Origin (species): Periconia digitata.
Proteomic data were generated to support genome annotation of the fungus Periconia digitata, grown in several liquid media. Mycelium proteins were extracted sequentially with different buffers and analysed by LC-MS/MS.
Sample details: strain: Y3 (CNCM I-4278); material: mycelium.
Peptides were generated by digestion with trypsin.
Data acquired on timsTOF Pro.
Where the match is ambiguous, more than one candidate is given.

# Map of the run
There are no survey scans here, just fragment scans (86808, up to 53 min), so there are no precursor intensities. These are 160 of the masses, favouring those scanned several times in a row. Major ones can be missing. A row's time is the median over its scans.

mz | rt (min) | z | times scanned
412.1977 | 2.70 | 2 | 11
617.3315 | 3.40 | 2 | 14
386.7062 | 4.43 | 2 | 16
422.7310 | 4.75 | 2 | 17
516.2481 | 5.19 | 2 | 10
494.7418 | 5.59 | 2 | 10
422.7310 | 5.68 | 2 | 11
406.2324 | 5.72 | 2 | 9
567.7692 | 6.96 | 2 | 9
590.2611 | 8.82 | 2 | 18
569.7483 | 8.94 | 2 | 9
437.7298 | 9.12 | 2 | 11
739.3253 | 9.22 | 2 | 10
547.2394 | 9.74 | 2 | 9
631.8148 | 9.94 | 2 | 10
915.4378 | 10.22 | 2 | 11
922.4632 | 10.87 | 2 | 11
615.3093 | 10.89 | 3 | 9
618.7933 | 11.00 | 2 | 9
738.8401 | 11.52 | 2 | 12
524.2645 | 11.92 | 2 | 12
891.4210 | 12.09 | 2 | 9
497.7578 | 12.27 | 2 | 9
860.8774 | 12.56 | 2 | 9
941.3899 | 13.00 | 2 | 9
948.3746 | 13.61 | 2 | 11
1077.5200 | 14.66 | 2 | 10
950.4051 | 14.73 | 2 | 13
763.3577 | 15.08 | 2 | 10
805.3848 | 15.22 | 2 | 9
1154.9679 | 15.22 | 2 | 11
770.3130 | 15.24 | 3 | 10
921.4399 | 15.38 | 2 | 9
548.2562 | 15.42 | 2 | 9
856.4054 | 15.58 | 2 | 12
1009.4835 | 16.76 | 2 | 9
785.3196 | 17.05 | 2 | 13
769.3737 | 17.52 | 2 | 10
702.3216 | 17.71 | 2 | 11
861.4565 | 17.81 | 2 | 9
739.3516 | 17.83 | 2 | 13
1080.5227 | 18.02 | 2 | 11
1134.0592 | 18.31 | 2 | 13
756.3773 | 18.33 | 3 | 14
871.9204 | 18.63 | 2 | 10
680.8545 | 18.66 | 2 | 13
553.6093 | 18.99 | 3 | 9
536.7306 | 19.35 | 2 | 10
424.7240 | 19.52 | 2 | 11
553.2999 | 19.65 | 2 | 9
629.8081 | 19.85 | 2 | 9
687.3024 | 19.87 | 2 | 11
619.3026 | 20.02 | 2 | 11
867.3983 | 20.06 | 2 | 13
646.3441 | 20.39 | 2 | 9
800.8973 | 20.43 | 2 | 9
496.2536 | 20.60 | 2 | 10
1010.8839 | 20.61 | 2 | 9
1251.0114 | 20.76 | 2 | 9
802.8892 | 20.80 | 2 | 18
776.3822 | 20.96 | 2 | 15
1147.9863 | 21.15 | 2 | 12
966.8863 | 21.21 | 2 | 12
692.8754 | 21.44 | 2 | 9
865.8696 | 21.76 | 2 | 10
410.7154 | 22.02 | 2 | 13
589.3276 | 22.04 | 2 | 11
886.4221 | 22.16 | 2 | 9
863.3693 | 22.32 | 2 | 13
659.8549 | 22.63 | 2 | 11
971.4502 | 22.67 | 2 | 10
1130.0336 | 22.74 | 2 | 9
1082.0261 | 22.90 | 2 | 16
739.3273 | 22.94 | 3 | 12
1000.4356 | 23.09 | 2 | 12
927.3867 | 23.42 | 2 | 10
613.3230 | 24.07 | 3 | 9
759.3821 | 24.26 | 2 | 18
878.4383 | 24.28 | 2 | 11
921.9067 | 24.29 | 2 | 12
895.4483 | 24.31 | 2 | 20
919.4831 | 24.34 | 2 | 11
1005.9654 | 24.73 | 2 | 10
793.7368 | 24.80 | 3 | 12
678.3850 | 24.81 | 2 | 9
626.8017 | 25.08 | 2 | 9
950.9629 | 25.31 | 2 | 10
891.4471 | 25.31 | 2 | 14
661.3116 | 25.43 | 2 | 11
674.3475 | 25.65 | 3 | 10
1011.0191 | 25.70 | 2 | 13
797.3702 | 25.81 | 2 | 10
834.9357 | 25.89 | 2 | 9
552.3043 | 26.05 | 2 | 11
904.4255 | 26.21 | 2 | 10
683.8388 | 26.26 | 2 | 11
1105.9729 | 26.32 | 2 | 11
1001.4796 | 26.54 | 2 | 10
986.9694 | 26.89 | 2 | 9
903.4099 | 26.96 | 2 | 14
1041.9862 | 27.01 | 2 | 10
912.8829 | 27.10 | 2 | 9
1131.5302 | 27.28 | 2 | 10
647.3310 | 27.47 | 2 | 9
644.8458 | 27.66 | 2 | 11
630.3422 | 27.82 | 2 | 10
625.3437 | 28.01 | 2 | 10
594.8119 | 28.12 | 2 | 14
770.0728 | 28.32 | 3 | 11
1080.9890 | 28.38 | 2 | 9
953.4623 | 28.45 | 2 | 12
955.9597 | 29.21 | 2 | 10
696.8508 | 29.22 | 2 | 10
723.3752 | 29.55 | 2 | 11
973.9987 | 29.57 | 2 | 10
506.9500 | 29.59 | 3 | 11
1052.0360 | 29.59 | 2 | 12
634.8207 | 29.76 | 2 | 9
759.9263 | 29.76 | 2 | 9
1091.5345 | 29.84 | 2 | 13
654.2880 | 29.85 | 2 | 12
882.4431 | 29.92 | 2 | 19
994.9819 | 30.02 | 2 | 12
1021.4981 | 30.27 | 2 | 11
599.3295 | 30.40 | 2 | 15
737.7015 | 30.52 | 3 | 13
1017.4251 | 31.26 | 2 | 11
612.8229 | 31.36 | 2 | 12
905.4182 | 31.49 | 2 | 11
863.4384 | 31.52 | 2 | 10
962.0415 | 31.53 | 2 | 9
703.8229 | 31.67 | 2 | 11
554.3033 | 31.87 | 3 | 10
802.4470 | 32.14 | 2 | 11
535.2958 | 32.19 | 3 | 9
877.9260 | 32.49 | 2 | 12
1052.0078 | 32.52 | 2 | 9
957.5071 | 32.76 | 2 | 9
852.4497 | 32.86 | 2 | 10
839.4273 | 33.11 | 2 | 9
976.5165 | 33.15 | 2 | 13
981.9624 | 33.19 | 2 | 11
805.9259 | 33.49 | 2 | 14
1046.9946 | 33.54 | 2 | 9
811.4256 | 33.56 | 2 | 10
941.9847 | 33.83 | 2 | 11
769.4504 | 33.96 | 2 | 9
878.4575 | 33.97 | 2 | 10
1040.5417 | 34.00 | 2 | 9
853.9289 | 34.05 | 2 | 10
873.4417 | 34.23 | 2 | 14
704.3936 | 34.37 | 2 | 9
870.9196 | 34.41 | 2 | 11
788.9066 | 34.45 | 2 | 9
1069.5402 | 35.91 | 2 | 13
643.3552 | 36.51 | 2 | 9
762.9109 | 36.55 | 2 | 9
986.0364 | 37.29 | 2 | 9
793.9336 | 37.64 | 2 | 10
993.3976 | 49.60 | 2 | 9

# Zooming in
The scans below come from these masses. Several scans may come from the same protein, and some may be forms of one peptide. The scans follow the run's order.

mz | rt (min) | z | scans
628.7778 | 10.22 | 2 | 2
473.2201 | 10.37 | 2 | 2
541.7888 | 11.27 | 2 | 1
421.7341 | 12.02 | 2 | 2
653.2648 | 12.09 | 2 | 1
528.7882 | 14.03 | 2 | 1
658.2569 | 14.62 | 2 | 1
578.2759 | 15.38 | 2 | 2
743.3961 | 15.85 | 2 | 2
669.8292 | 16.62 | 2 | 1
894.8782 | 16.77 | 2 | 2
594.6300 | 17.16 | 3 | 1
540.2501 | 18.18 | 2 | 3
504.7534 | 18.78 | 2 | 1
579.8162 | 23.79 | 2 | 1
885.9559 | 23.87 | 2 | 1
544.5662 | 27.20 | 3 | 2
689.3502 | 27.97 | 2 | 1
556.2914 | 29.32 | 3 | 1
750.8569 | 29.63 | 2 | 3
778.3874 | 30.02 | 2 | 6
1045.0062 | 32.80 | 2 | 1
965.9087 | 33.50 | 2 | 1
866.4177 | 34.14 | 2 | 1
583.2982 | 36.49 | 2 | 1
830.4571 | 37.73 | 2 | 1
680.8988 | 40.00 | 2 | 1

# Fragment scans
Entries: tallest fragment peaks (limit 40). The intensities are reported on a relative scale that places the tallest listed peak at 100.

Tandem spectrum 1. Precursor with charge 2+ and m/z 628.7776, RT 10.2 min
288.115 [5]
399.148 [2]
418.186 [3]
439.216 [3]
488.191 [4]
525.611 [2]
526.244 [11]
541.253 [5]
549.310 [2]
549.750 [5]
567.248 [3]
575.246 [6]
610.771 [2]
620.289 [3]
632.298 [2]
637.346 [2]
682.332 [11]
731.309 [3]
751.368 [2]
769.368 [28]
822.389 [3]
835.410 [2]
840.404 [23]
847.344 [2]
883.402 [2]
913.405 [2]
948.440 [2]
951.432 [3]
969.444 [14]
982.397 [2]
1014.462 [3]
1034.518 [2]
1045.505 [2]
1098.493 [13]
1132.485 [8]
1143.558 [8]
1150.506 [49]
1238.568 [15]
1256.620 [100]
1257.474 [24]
Ranking: {"SAEEASGVSYEK": 0.99}
Fragment assignments:
| m/z | ion |
|---|---|
| 769.37 | y7 |
| 840.40 | y8 |
| 969.44 | y9 |
| 1098.49 | y10 |
| 682.33 | y6 |
| 526.24 | y4 |
| 549.75 | y10^2+ |
| 288.12 | b3 |
| 488.19 | b5 |
| 951.43 | y9-H2O |
| 822.39 | y8-H2O |
| 439.22 | y3 |
| 731.31 | b8 |
| 751.37 | y7-H2O |
| 399.15 | b4-H2O |

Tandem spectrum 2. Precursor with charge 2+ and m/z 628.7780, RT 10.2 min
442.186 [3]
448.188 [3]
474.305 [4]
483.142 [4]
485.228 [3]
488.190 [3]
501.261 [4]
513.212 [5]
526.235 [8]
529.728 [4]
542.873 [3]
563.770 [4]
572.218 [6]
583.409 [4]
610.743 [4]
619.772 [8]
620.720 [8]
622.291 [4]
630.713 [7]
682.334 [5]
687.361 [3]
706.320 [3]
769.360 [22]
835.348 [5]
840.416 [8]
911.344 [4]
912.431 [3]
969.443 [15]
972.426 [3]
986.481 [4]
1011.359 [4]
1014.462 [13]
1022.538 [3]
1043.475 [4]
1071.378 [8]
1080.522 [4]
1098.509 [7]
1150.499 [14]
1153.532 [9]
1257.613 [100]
The same precursor as scan 1 and at about the same time. Recurring here: that scan's b5, y6, y7, y8, y9 and y10.
Ranking: {"SAEEASGVSYEK": 0.90}
Fragment assignments:
| m/z | ion |
|---|---|
| 769.36 | y7 |
| 969.44 | y9 |
| 840.42 | y8 |
| 619.77 | parent-H2O^2+ |
| 1098.51 | y10 |
| 682.33 | y6 |
| 488.19 | b5 |
| 485.23 | y9^2+ |

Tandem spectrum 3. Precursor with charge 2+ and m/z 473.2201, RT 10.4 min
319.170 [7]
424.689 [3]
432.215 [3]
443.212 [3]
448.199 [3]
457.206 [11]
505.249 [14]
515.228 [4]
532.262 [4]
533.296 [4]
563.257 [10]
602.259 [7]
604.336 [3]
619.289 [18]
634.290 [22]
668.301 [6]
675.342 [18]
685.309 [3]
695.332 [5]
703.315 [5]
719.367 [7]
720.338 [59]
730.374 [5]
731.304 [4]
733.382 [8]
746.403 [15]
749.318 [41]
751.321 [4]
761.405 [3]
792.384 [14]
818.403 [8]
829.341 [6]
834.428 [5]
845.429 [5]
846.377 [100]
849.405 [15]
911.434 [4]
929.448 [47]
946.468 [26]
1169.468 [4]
Ranking: {"VPDAMQER": 0.95}
Fragment assignments:
| m/z | ion |
|---|---|
| 846.38 | y7 |
| 749.32 | y6 |
| 634.29 | y5 |
| 563.26 | y4 |
| 829.34 | y7-NH3 |
| 731.30 | y6-H2O |
| 432.22 | y3 |

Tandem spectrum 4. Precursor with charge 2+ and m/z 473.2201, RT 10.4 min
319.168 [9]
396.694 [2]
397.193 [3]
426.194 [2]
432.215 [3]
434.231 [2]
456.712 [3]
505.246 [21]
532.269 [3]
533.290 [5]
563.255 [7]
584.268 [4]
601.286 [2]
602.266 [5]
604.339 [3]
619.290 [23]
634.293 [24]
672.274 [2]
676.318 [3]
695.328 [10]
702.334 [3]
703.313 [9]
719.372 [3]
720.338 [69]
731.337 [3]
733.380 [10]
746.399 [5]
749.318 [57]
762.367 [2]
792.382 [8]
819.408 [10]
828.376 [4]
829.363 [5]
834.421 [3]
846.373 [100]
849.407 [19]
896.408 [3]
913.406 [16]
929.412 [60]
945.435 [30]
Same precursor as scan 3 and at about the same time. Shared peaks include scan 3's y3, y4, y5, y6 and y7.
Ranking: {"VPDAMQER": 0.90}
Fragment assignments:
| m/z | ion |
|---|---|
| 846.37 | y7 |
| 749.32 | y6 |
| 945.44 | parent |
| 634.29 | y5 |
| 563.26 | y4 |
| 432.22 | y3 |

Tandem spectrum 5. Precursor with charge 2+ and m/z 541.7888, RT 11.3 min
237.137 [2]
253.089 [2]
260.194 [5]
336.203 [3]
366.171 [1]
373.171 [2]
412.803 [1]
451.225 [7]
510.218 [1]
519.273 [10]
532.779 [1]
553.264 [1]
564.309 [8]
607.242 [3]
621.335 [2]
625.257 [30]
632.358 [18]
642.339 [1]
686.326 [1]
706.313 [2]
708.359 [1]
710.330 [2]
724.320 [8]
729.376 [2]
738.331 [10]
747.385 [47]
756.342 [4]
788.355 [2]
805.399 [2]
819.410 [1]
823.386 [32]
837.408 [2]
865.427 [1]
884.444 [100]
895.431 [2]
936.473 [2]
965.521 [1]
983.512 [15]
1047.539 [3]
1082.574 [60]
Ranking: {"VVHDIGSDIK": 0.99}
Fragment assignments:
| m/z | ion |
|---|---|
| 884.44 | y8 |
| 1082.57 | parent |
| 747.39 | y7 |
| 823.39 | b8 |
| 632.36 | y6 |
| 983.51 | y9 |
| 519.27 | y5 |
| 564.31 | b5 |
| 451.23 | b4 |
| 260.19 | y2 |
| 336.20 | b3 |
| 729.38 | y7-H2O |
| 936.47 | b9 |
| 621.34 | b6 |
| 373.17 | internal DIGS |
| 708.36 | b7 |
| 532.78 | parent-H2O^2+ |

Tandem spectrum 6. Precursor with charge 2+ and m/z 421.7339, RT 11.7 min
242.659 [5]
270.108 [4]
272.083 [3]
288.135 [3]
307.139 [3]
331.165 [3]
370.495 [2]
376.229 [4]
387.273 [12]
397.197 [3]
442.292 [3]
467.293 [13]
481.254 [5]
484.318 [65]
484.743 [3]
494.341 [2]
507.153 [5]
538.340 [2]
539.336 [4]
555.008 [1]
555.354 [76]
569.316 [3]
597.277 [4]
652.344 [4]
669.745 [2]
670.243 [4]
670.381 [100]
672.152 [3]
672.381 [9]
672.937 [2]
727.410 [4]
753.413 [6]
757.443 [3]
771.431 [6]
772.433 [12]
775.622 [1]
Ranking: {"ATDAPLVR": 0.99}
Fragment assignments:
| m/z | ion |
|---|---|
| 670.38 | y6 |
| 555.35 | y5 |
| 484.32 | y4 |
| 467.29 | y4-NH3 |
| 387.27 | y3 |
| 753.41 | y7-H2O |
| 771.43 | y7 |
| 242.66 | y4^2+ |
| 270.11 | b3-H2O |

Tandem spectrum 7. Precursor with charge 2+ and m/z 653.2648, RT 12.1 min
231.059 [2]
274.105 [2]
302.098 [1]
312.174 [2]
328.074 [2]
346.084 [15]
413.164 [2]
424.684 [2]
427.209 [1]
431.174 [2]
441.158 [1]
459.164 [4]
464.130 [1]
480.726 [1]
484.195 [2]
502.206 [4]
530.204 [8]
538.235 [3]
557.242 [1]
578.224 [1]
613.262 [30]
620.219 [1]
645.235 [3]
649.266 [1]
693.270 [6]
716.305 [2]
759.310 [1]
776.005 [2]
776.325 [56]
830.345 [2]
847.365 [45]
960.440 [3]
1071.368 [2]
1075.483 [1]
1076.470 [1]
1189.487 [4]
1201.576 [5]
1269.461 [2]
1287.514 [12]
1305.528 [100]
Ranking: {"DDDLAYGEDHR": 0.99}
Fragment assignments:
| m/z | ion |
|---|---|
| 1305.53 | parent |
| 776.33 | y6 |
| 847.37 | y7 |
| 613.26 | y5 |
| 346.08 | b3 |
| 530.20 | b5 |
| 693.27 | b6 |
| 459.16 | b4 |
| 502.21 | a5 |
| 960.44 | y8 |
| 538.24 | y9^2+ |
| 312.17 | y2 |
| 431.17 | a4 |
| 830.35 | y7-NH3 |
| 328.07 | b3-H2O |
| 231.06 | b2 |
| 759.31 | y6-NH3 |
| 480.73 | y8^2+ |
| 1075.48 | y9 |
| 427.21 | y3 |
| 302.10 | internal GED |
| 441.16 | b4-H2O |

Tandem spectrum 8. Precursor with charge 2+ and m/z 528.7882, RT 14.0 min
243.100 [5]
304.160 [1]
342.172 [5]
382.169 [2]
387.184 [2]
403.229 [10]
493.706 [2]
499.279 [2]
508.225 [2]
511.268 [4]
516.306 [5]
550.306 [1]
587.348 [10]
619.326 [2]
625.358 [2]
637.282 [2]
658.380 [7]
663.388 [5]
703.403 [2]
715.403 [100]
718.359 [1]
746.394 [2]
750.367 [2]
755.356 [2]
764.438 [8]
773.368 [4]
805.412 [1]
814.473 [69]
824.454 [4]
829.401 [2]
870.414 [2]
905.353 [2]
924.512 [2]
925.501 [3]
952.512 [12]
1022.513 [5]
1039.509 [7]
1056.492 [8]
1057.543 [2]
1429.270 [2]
Ranking: {"NQVGAAIVER": 0.99}
Fragment assignments:
| m/z | ion |
|---|---|
| 715.40 | y7 |
| 814.47 | y8 |
| 403.23 | y3 |
| 587.35 | y5 |
| 658.38 | y6 |
| 342.17 | b3 |
| 516.31 | y4 |
| 925.50 | y9-NH3 |
| 924.51 | y9-H2O |
| 382.17 | b4-NH3 |
| 499.28 | y4-NH3 |
| 304.16 | y2 |

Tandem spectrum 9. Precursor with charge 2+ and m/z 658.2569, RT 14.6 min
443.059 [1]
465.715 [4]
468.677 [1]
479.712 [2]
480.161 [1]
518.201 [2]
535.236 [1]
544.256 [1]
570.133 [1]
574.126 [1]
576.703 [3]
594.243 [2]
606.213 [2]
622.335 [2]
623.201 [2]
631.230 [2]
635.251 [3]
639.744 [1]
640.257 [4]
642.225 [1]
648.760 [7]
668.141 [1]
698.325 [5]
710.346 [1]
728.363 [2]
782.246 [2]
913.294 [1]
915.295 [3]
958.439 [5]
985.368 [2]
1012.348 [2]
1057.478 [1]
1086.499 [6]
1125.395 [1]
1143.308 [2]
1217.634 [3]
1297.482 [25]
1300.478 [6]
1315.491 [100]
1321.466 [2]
Ranking: not identified

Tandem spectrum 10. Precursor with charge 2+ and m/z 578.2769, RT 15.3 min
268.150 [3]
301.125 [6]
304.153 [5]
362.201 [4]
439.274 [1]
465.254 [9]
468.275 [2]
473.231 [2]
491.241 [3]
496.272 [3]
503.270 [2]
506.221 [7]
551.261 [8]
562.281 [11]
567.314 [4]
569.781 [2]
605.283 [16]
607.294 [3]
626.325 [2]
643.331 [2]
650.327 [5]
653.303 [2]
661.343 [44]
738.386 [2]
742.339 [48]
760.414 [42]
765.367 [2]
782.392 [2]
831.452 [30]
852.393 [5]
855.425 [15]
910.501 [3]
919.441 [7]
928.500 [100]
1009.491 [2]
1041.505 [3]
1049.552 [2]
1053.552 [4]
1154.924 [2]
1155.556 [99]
Ranking: {"GGWIHVSDER": 0.99}
Fragment assignments:
| m/z | ion |
|---|---|
| 742.34 | y6 |
| 605.28 | y5 |
| 855.43 | y7 |
| 551.26 | b5 |
| 506.22 | y4 |
| 301.13 | b3 |
| 650.33 | b6 |
| 852.39 | b8 |
| 1041.51 | y8 |
Likely co-fragmented peptide: EVPAVVAESQK [z=2] - y3 362.20, y4 491.24, b5 496.27, y5 562.28, y6 661.34, y7 760.41, y8 831.45, y9 928.50

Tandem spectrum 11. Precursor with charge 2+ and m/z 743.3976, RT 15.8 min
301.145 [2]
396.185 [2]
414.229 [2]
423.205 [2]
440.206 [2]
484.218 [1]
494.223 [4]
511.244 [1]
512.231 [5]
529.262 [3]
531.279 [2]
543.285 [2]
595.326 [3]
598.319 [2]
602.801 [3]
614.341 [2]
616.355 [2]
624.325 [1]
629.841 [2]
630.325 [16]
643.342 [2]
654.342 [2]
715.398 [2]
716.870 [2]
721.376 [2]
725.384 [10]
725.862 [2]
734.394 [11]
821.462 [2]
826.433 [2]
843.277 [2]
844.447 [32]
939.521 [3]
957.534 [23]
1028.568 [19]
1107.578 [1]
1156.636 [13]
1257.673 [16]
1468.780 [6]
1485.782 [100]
Ranking: {"EVTQALTLSSAHTK": 0.99}
Fragment assignments:
| m/z | ion |
|---|---|
| 1485.78 | parent |
| 844.45 | y8 |
| 957.53 | y9 |
| 1028.57 | y10 |
| 630.33 | y6 |
| 1257.67 | y12 |
| 1156.64 | y11 |
| 734.39 | parent-H2O^2+ |
| 725.38 | b7-H2O |
| 512.23 | b5-NH3 |
| 939.52 | y9-H2O |
| 529.26 | b5 |
| 543.29 | y5 |
| 826.43 | y8-H2O |
| 440.21 | b4-H2O |
| 511.24 | b5-H2O |
| 624.33 | b6-H2O |

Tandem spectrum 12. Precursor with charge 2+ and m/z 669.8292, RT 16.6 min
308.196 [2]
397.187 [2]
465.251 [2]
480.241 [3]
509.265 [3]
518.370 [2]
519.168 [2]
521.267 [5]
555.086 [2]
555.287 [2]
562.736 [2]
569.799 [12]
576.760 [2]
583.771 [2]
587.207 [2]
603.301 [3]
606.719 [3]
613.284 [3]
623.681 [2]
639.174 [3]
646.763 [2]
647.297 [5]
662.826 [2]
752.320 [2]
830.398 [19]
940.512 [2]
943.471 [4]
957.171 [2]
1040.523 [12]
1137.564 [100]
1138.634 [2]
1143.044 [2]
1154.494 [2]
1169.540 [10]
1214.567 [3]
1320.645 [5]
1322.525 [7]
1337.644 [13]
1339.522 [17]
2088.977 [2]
Ranking: {"NSPPLPSPSATDR": 0.90}
Fragment assignments:
| m/z | ion |
|---|---|
| 830.40 | y8 |
| 1040.52 | y10 |
| 943.47 | y9 |
| 509.27 | b5 |

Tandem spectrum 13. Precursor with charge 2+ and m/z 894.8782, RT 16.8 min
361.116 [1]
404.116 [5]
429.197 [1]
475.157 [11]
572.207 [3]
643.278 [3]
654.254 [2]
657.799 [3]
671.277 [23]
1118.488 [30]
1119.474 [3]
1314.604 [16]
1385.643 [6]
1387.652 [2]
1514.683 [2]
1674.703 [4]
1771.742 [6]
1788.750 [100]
Ranking: {"NC[+57.0215]EAPVPC[+57.0215]QDESLNR": 0.90}
Fragment assignments:
| m/z | ion |
|---|---|
| 1788.75 | parent |
| 1118.49 | y9 |
| 671.28 | b6 |
| 1314.60 | y11 |
| 475.16 | b4 |
| 1385.64 | y12 |
| 404.12 | b3 |
| 1674.70 | y14 |
| 657.80 | y11^2+ |
| 572.21 | b5 |
| 643.28 | a6 |
| 654.25 | b6-NH3 |
| 1514.68 | y13 |
| 361.12 | internal C[+57.0215]EA |

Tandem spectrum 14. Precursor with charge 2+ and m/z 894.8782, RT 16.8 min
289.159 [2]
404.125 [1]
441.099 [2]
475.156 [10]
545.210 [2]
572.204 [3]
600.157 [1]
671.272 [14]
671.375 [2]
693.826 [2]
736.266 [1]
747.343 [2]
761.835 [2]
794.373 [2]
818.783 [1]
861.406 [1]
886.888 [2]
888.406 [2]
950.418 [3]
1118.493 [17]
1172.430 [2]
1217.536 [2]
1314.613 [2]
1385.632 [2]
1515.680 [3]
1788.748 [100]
Same precursor as scan 13 and at about the same time. Shared peaks include scan 13's b3, b4, b5, b6, y9, y11 and y12.
Ranking: {"NC[+57.0215]EAPVPC[+57.0215]QDESLNR": 0.90}
Fragment assignments:
| m/z | ion |
|---|---|
| 1788.75 | parent |
| 1118.49 | y9 |
| 671.27 | b6 |
| 475.16 | b4 |
| 572.20 | b5 |
| 1385.63 | y12 |
| 1314.61 | y11 |
| 289.16 | y2 |
| 1217.54 | y10 |
| 861.41 | y7 |
| 404.13 | b3 |

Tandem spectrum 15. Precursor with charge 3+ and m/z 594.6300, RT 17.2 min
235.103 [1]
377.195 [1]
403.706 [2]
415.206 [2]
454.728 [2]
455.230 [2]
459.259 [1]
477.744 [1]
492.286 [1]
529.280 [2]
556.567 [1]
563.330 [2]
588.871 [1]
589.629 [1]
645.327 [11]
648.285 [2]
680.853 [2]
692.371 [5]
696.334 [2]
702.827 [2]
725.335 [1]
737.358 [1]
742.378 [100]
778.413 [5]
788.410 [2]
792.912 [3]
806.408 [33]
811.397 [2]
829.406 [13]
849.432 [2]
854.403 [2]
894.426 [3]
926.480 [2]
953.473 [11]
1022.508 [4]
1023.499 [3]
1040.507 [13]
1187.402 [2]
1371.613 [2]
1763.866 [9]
Ranking: {"VGHVVAENFSPGEQGVR": 0.99}
Fragment assignments:
| m/z | ion |
|---|---|
| 742.38 | y7 |
| 806.41 | b8 |
| 1040.51 | b10 |
| 829.41 | y8 |
| 953.47 | b9 |
| 645.33 | y6 |
| 778.41 | a8 |
| 692.37 | b7 |
| 1022.51 | b10-H2O |
| 1023.50 | b10-NH3 |
| 811.40 | y8-H2O |
| 415.21 | y8^2+ |
| 563.33 | b6 |
| 403.71 | b8^2+ |
| 788.41 | b8-H2O |
| 235.10 | internal FS |
| 459.26 | y4 |
| 492.29 | b5 |

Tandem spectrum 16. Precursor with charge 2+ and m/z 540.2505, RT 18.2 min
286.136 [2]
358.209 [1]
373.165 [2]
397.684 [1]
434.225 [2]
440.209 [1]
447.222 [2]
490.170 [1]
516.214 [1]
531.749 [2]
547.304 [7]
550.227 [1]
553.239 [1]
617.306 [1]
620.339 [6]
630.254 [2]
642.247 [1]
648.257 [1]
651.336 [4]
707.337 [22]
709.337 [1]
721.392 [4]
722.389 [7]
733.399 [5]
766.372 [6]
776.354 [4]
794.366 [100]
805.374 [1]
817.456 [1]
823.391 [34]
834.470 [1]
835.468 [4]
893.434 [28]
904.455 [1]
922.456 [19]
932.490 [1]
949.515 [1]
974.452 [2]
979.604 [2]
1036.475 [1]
Ranking: {"DAVSC[+57.0215]LESAK": 0.99}
Fragment assignments:
| m/z | ion |
|---|---|
| 794.37 | y7 |
| 893.43 | y8 |
| 707.34 | y6 |
| 547.30 | y5 |
| 776.35 | y7-H2O |
| 447.22 | y8^2+ |
| 286.14 | b3 |
| 531.75 | parent-NH3^2+ |
| 434.23 | y4 |
| 373.17 | b4 |
| 397.68 | y7^2+ |

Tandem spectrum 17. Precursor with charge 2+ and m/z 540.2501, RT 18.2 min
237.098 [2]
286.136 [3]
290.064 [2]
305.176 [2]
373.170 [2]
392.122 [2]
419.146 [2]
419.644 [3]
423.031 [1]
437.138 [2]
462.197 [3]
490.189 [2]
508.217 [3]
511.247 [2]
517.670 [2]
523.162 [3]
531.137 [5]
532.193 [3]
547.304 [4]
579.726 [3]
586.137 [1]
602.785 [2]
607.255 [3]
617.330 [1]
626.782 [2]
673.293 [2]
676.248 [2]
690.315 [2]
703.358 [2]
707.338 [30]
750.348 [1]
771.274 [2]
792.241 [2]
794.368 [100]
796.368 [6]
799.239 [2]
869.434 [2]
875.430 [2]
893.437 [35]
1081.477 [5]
Same precursor as scan 16 and at about the same time. Shared peaks include that scan's b3, b4, y5, y6, y7 and y8.
Ranking: {"DAVSC[+57.0215]LESAK": 0.99}
Fragment assignments:
| m/z | ion |
|---|---|
| 794.37 | y7 |
| 893.44 | y8 |
| 707.34 | y6 |
| 547.30 | y5 |
| 286.14 | b3 |
| 373.17 | b4 |
| 875.43 | y8-H2O |
| 690.32 | y6-NH3 |
| 305.18 | y3 |

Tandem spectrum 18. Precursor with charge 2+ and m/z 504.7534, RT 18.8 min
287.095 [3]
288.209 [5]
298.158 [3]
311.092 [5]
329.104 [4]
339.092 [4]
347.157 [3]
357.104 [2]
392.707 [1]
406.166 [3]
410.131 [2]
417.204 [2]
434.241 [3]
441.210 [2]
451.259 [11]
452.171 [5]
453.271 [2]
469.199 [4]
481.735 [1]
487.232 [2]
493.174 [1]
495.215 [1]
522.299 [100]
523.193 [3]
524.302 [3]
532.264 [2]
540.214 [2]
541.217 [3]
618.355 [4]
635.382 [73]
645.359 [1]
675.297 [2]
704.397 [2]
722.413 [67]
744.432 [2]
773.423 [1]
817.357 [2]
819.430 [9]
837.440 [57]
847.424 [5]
Ranking: {"GNDSIAYLR": 0.99}
Fragment assignments:
| m/z | ion |
|---|---|
| 522.30 | y4 |
| 635.38 | y5 |
| 722.41 | y6 |
| 837.44 | y7 |
| 451.26 | y3 |
| 819.43 | y7-H2O |
| 618.36 | y5-NH3 |
| 469.20 | b5-H2O |
| 287.10 | b3 |
| 541.22 | b6-NH3 |
| 704.40 | y6-H2O |
| 357.10 | b4-NH3 |

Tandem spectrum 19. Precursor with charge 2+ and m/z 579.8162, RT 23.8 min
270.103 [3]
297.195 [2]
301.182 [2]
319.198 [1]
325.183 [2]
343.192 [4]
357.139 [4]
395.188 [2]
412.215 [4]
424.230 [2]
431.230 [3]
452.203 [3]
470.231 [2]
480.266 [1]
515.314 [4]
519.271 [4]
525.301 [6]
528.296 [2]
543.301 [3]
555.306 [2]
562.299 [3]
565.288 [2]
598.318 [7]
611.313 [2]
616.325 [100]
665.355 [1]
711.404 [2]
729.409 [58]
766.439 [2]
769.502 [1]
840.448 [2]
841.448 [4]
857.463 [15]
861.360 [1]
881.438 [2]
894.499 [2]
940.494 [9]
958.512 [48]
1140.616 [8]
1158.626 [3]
Ranking: {"SLTQLPGDSLK": 0.99}
Fragment assignments:
| m/z | ion |
|---|---|
| 616.33 | y6 |
| 729.41 | y7 |
| 958.51 | y9 |
| 857.46 | y8 |
| 940.49 | y9-H2O |
| 598.32 | y6-H2O |
| 525.30 | b5-H2O |
| 343.19 | internal LTQ |
| 357.14 | internal PGDS |
| 519.27 | y5 |
| 412.22 | b4-H2O |
| 1158.63 | parent |
| 325.18 | internal LTQ-H2O |
| 881.44 | b9-H2O |
| 711.40 | y7-H2O |
| 840.45 | y8-NH3 |

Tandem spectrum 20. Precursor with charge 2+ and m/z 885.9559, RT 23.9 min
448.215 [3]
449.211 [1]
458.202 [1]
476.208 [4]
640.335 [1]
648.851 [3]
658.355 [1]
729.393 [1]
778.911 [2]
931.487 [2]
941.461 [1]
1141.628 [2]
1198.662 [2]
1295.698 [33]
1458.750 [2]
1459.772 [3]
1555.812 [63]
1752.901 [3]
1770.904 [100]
Ranking: {"SQPYPGPITTAAVNAQR": 0.99}
Fragment assignments:
| m/z | ion |
|---|---|
| 1770.90 | parent |
| 1555.81 | y15 |
| 1295.70 | y13 |
| 476.21 | b4 |
| 448.22 | a4 |
| 1141.63 | y11 |
| 1458.75 | y14 |
| 1198.66 | y12 |
| 931.49 | y9 |
| 458.20 | b4-H2O |
| 729.39 | y7 |
| 658.36 | y6 |
| 941.46 | b9 |

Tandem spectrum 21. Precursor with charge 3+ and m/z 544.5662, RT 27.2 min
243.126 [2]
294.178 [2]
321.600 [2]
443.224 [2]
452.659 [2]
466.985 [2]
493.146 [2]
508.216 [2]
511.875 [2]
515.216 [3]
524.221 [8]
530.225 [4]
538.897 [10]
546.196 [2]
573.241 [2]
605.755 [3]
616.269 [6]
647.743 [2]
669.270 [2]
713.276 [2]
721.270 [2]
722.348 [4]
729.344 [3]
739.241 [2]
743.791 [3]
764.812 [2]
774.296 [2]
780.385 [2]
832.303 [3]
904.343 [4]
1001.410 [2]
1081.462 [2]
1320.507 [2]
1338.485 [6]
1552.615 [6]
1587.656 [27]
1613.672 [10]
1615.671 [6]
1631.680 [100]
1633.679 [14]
Ranking: no confident match

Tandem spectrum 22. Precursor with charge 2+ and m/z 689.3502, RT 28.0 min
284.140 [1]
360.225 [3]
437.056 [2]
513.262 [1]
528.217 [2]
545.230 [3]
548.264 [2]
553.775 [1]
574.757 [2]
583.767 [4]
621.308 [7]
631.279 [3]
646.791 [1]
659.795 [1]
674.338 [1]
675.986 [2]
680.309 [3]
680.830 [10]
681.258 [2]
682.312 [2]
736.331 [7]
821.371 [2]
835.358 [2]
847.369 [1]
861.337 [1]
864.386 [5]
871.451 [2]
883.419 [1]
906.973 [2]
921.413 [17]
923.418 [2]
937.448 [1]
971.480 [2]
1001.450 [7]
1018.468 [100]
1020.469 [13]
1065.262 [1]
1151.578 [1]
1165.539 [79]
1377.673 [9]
Ranking: {"IVFPGQDFNNAR": 0.99}
Fragment assignments:
| m/z | ion |
|---|---|
| 1018.47 | y9 |
| 1165.54 | y10 |
| 921.41 | y8 |
| 680.83 | parent-NH3^2+ |
| 1001.45 | y9-NH3 |
| 736.33 | y6 |
| 621.31 | y5 |
| 864.39 | y7 |
| 360.23 | b3 |
| 545.23 | internal PGQDF |
| 574.76 | y10-NH3^2+ |
| 847.37 | y7-NH3 |

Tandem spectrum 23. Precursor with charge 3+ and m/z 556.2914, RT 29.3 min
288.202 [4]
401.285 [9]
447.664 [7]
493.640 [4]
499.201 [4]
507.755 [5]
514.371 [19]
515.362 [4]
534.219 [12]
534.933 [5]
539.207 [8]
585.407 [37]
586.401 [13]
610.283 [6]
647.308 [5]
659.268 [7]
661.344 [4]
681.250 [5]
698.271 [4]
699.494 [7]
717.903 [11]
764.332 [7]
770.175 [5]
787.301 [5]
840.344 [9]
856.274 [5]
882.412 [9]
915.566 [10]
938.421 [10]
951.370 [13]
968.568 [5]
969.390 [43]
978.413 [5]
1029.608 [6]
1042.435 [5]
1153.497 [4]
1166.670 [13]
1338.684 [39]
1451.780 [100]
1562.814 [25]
Ranking: {"SQLGDHDSEIAIIIR": 0.99}
Fragment assignments:
| m/z | ion |
|---|---|
| 1451.78 | y13 |
| 969.39 | b9 |
| 1338.68 | y12 |
| 585.41 | y5 |
| 1562.81 | y14-NH3 |
| 514.37 | y4 |
| 951.37 | b9-H2O |
| 401.29 | y3 |
| 840.34 | b8 |
| 1029.61 | y9 |
| 1153.50 | b11 |
| 661.34 | y12-NH3^2+ |
| 288.20 | y2 |

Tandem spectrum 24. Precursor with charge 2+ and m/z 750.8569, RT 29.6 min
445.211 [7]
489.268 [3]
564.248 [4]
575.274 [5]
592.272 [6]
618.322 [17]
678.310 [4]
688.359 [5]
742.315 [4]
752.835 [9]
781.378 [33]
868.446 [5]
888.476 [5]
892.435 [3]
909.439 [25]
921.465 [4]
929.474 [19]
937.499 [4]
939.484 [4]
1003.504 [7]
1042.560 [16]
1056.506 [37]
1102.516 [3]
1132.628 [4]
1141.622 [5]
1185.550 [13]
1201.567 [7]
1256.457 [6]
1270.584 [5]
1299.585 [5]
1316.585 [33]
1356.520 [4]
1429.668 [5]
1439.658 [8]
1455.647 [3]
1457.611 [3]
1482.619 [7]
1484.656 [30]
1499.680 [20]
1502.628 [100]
Ranking: {"AIMEFQYESINR": 0.99}
Fragment assignments:
| m/z | ion |
|---|---|
| 1056.51 | y8 |
| 781.38 | y6 |
| 1316.59 | y10 |
| 909.44 | y7 |
| 618.32 | y5 |
| 1185.55 | y9 |
| 445.21 | b4 |
| 592.27 | b5 |
| 1429.67 | y11 |

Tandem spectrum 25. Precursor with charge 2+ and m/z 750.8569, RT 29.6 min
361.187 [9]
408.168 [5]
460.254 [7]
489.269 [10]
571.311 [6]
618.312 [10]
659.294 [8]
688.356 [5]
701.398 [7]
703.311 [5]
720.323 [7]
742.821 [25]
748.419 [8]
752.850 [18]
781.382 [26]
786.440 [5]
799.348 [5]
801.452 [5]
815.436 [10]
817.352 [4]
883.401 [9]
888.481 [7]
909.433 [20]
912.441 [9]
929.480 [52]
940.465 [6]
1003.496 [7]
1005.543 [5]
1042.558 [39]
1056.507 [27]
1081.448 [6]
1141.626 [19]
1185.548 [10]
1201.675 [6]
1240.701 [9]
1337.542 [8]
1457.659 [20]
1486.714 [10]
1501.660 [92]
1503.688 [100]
The same precursor as scan 24 and at about the same time. The peaks in common include that scan's y5, y6, y7, y8 and y9.
Ranking: {"AIMEFQYESINR": 0.99}
Fragment assignments:
| m/z | ion |
|---|---|
| 1056.51 | y8 |
| 781.38 | y6 |
| 909.43 | y7 |
| 489.27 | y4 |
| 618.31 | y5 |
| 1185.55 | y9 |
| 883.40 | b7 |
| 1081.45 | b9-H2O |
| 703.31 | b6-NH3 |
Likely co-fragmented peptide: FNVVINNNAEVLR [z=2] - b3 361.19, b4 460.25, y7 815.44, y8 929.48, y9 1042.56, y10 1141.63, y11 1240.70

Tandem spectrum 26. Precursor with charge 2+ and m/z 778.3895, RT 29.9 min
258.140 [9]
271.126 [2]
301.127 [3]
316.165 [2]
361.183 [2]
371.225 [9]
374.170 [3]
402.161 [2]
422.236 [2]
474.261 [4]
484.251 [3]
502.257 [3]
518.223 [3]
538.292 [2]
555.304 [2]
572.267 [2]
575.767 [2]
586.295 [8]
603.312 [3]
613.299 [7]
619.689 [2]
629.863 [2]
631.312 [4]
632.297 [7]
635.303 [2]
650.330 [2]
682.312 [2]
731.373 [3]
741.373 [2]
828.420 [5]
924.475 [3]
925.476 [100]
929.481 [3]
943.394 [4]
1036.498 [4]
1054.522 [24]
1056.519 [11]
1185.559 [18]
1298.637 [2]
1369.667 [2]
Ranking: {"SVAIMEPPVQEMPK": 0.99}
Fragment assignments:
| m/z | ion |
|---|---|
| 925.48 | y8 |
| 1054.52 | y9 |
| 1185.56 | y10 |
| 371.23 | b4 |
| 258.14 | b3 |
| 632.30 | y5 |
| 613.30 | b6-H2O |
| 828.42 | y7 |
| 631.31 | b6 |
| 1036.50 | y9-H2O |
| 502.26 | b5 |
| 374.17 | internal IME |
| 731.37 | y6 |
| 484.25 | b5-H2O |
| 603.31 | a6 |
| 924.48 | b9 |
| 682.31 | internal PPVQEM |
| 1298.64 | y11 |
| 316.17 | internal AIM |
| 1369.67 | y12 |
| 422.24 | internal PPVQ |

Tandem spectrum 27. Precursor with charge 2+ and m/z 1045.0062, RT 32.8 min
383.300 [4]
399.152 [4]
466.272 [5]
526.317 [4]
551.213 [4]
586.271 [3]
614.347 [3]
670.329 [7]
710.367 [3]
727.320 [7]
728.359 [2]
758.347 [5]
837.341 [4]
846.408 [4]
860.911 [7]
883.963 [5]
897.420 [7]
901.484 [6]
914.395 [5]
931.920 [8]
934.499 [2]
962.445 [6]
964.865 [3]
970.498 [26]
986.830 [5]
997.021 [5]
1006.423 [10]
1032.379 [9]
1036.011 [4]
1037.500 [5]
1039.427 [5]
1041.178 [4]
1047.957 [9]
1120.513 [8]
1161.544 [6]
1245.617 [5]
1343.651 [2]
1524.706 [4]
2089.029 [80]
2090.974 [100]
Ranking: {"LLIADDETVIC[+57.0215]GSANLNDR": 0.90}
Fragment assignments:
| m/z | ion |
|---|---|
| 970.50 | b9 |
| 1006.42 | y9 |
| 931.92 | y17^2+ |
| 526.32 | b5 |

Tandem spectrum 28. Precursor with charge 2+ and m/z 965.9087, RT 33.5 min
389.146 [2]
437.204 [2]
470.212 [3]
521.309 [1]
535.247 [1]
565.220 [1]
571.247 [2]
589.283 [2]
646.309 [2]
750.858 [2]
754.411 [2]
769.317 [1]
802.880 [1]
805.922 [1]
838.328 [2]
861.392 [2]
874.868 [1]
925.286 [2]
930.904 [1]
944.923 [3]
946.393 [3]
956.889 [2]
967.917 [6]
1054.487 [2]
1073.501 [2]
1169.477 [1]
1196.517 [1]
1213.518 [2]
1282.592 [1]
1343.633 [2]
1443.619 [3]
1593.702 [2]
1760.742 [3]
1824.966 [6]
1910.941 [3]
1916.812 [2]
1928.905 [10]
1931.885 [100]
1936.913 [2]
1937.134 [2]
Ranking: {"WDSVTEC[+57.0215]YMLGGEDIR": 0.85}
Fragment assignments:
| m/z | ion |
|---|---|
| 470.21 | b4-H2O |
| 1443.62 | y12 |
| 956.89 | parent-H2O^2+ |
| 571.25 | b5-H2O |
| 589.28 | y5 |
| 1213.52 | y10 |
| 389.15 | b3 |
| 437.20 | y8-NH3^2+ |
| 646.31 | y6 |
| 1196.52 | y10-NH3 |

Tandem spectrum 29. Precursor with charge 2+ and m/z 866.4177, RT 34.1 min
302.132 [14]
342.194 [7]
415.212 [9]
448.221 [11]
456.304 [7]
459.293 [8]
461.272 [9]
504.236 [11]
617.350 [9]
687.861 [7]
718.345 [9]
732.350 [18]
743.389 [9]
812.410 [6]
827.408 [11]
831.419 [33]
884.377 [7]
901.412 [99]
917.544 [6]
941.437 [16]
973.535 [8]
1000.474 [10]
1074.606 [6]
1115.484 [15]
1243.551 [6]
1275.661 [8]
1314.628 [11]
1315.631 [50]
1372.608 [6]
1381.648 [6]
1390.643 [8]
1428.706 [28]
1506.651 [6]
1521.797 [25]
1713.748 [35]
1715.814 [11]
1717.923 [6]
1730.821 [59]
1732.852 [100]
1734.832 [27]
Ranking: {"ILDFQDVPNWENNK": 0.90}
Fragment assignments:
| m/z | ion |
|---|---|
| 901.41 | y7 |
| 831.42 | b7 |
| 732.35 | b6 |
| 504.24 | y4 |
| 1000.47 | y8 |
| 1390.64 | y11 |
| 342.19 | b3 |
| 884.38 | y7-NH3 |
| 1372.61 | y11-H2O |
| 1243.55 | y10 |
Likely co-fragmented peptide: SDVLPYLDGEAPMPPK [z=2] - b3 302.13, b4 415.21, y9 941.44, y12 1314.63

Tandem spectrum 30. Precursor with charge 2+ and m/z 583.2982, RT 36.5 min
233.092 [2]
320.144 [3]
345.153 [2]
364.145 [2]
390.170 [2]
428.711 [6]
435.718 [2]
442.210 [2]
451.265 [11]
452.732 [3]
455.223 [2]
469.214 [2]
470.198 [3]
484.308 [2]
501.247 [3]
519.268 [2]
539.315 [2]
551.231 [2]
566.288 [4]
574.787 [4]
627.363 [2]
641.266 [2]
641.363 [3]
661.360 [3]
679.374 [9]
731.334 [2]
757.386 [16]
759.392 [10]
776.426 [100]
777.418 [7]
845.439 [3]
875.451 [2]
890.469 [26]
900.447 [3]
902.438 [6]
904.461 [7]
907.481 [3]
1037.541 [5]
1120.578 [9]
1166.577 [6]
Ranking: {"AGFNPLDYIR": 0.99}
Fragment assignments:
| m/z | ion |
|---|---|
| 776.43 | y6 |
| 890.47 | y7 |
| 451.27 | y3 |
| 759.39 | y6-NH3 |
| 679.37 | y5 |
| 1037.54 | y8 |
| 566.29 | y4 |
| 574.79 | parent-NH3^2+ |
| 470.20 | b5-NH3 |
| 661.36 | y5-H2O |
| 519.27 | y8^2+ |
| 469.21 | b5-H2O |
| 390.17 | b4 |

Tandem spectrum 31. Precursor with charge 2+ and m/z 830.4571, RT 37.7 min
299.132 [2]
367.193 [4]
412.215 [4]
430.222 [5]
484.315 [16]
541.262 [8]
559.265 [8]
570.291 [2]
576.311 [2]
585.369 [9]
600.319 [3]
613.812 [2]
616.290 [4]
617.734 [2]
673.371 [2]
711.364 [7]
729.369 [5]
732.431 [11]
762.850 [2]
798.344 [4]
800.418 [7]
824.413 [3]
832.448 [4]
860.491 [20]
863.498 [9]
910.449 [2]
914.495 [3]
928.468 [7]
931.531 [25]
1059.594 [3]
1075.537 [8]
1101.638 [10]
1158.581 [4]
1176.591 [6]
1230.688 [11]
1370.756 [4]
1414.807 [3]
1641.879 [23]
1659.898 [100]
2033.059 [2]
Ranking: {"TGSLAEGLAQFTPVLR": 0.99}
Fragment assignments:
| m/z | ion |
|---|---|
| 1659.90 | parent |
| 931.53 | y8 |
| 860.49 | y7 |
| 484.32 | y4 |
| 732.43 | y6 |
| 1230.69 | y11 |
| 1101.64 | y10 |
| 585.37 | y5 |
| 1075.54 | b11 |
| 559.27 | b6 |
| 541.26 | b6-H2O |
| 711.36 | b8-H2O |
| 928.47 | b10 |
| 800.42 | b9 |
| 1176.59 | b12 |
| 729.37 | b8 |
| 430.22 | b5 |
| 616.29 | b7 |
| 412.22 | b5-H2O |
| 1158.58 | b12-H2O |
| 1414.81 | y13 |
| 914.50 | y8-NH3 |
| 910.45 | b10-H2O |

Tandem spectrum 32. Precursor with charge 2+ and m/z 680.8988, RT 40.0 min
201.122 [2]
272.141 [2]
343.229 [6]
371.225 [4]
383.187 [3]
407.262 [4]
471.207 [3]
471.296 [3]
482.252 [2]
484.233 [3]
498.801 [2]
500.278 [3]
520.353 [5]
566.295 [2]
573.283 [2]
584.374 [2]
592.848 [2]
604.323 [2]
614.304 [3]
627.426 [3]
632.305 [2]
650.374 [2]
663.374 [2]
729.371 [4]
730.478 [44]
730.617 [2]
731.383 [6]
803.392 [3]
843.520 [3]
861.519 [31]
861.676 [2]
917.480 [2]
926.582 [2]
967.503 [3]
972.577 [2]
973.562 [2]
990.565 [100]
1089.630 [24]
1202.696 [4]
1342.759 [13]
Ranking: {"GTLVEMPLLFLK": 0.99}
Fragment assignments:
| m/z | ion |
|---|---|
| 990.57 | y8 |
| 730.48 | y6 |
| 861.52 | y7 |
| 1089.63 | y9 |
| 343.23 | a4 |
| 520.35 | y4 |
| 407.26 | y3 |
| 371.23 | b4 |
| 1202.70 | y10 |
| 500.28 | b5 |
| 471.30 | internal PLLF |
| 584.37 | internal PLLFL |
| 592.85 | y10-H2O^2+ |
| 482.25 | b5-H2O |

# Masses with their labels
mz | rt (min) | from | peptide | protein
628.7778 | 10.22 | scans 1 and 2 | SAEEASGVSYEK | Phospholipase (A0A9W4UDL1)
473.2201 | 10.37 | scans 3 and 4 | VPDAMQER | Uncharacterized protein (A0A9W4XV14)
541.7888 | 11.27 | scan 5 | VVHDIGSDIK | Phospholipase (A0A9W4UDL1)
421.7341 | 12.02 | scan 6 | ATDAPLVR | PAS domain-containing protein (A0A9W4UJ56)
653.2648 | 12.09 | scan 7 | DDDLAYGEDHR | Phospholipase (A0A9W4UDL1)
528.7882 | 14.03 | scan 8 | NQVGAAIVER | Phospholipase (A0A9W4UDL1)
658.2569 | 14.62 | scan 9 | not assigned | -
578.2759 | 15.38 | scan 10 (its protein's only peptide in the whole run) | GGWIHVSDER | Uncharacterized protein (A0A9W4UFR5) (rests on one peptide)
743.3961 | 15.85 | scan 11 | EVTQALTLSSAHTK | Phospholipase (A0A9W4UDL1)
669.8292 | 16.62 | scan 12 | NSPPLPSPSATDR | Uncharacterized protein (A0A9W4XV14)
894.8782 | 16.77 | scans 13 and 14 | NC[+57.0215]EAPVPC[+57.0215]QDESLNR | Cutinase (A0A9W4XMZ8)
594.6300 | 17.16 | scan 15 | VGHVVAENFSPGEQGVR | Phospholipase (A0A9W4UDL1)
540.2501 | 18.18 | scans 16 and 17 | DAVSC[+57.0215]LESAK | PAS domain-containing protein (A0A9W4UJ56)
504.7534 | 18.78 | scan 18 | GNDSIAYLR | PAS domain-containing protein (A0A9W4UJ56)
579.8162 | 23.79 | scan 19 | SLTQLPGDSLK | Phospholipase (A0A9W4UDL1)
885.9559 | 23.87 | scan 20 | SQPYPGPITTAAVNAQR | Uncharacterized protein (A0A9W4XV14)
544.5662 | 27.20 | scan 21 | not assigned | -
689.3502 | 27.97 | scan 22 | IVFPGQDFNNAR | Phospholipase (A0A9W4UDL1)
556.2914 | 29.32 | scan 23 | SQLGDHDSEIAIIIR | Phospholipase (A0A9W4UDL1)
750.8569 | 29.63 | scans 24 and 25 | AIMEFQYESINR | Phospholipase (A0A9W4UDL1)
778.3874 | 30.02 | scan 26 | SVAIMEPPVQEMPK | Uncharacterized protein (A0A9W4XV14)
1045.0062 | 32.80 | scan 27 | LLIADDETVIC[+57.0215]GSANLNDR | Phospholipase (A0A9W4UDL1)
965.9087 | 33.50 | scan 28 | WDSVTEC[+57.0215]YMLGGEDIR | Phospholipase (A0A9W4UDL1)
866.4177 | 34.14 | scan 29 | ILDFQDVPNWENNK | Phospholipase (A0A9W4UDL1)
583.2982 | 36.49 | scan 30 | AGFNPLDYIR | Phospholipase (A0A9W4UDL1)
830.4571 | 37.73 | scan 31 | TGSLAEGLAQFTPVLR | Cutinase (A0A9W4XMZ8)
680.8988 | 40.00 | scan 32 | GTLVEMPLLFLK | Phospholipase (A0A9W4UDL1)

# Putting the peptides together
- Scans 1, 2, 5, 7, 8, 11, 15, 19, 22, 23, 24, 25, 27, 28, 29, 30 and 32: 15 peptides of Phospholipase (PDIGIT_LOCUS5390, A0A9W4UDL1). These scans cover residues 7-17, 68-77, 198-211, 253-263, 320-345, 544-553, 590-601, 613-622, 640-651, 750-765, 791-824, 956-972 and 983-994 of its 1014 residues.
- Scans 3, 4, 12, 20 and 26: 4 peptides of Uncharacterized protein (PDIGIT_LOCUS14935, A0A9W4XV14). These scans cover residues 6-18, 44-60, 201-214 and 218-225 of its 234 residues.
- Scans 6, 16, 17 and 18: 3 peptides of PAS domain-containing protein (PDIGIT_LOCUS10249, A0A9W4UJ56). These scans cover residues 111-118 and 200-218 of its 493 residues.
- Scans 13, 14 and 31: 2 peptides of Cutinase (PDIGIT_LOCUS4030, A0A9W4XMZ8). These scans cover residues 22-36 and 208-223 of its 316 residues.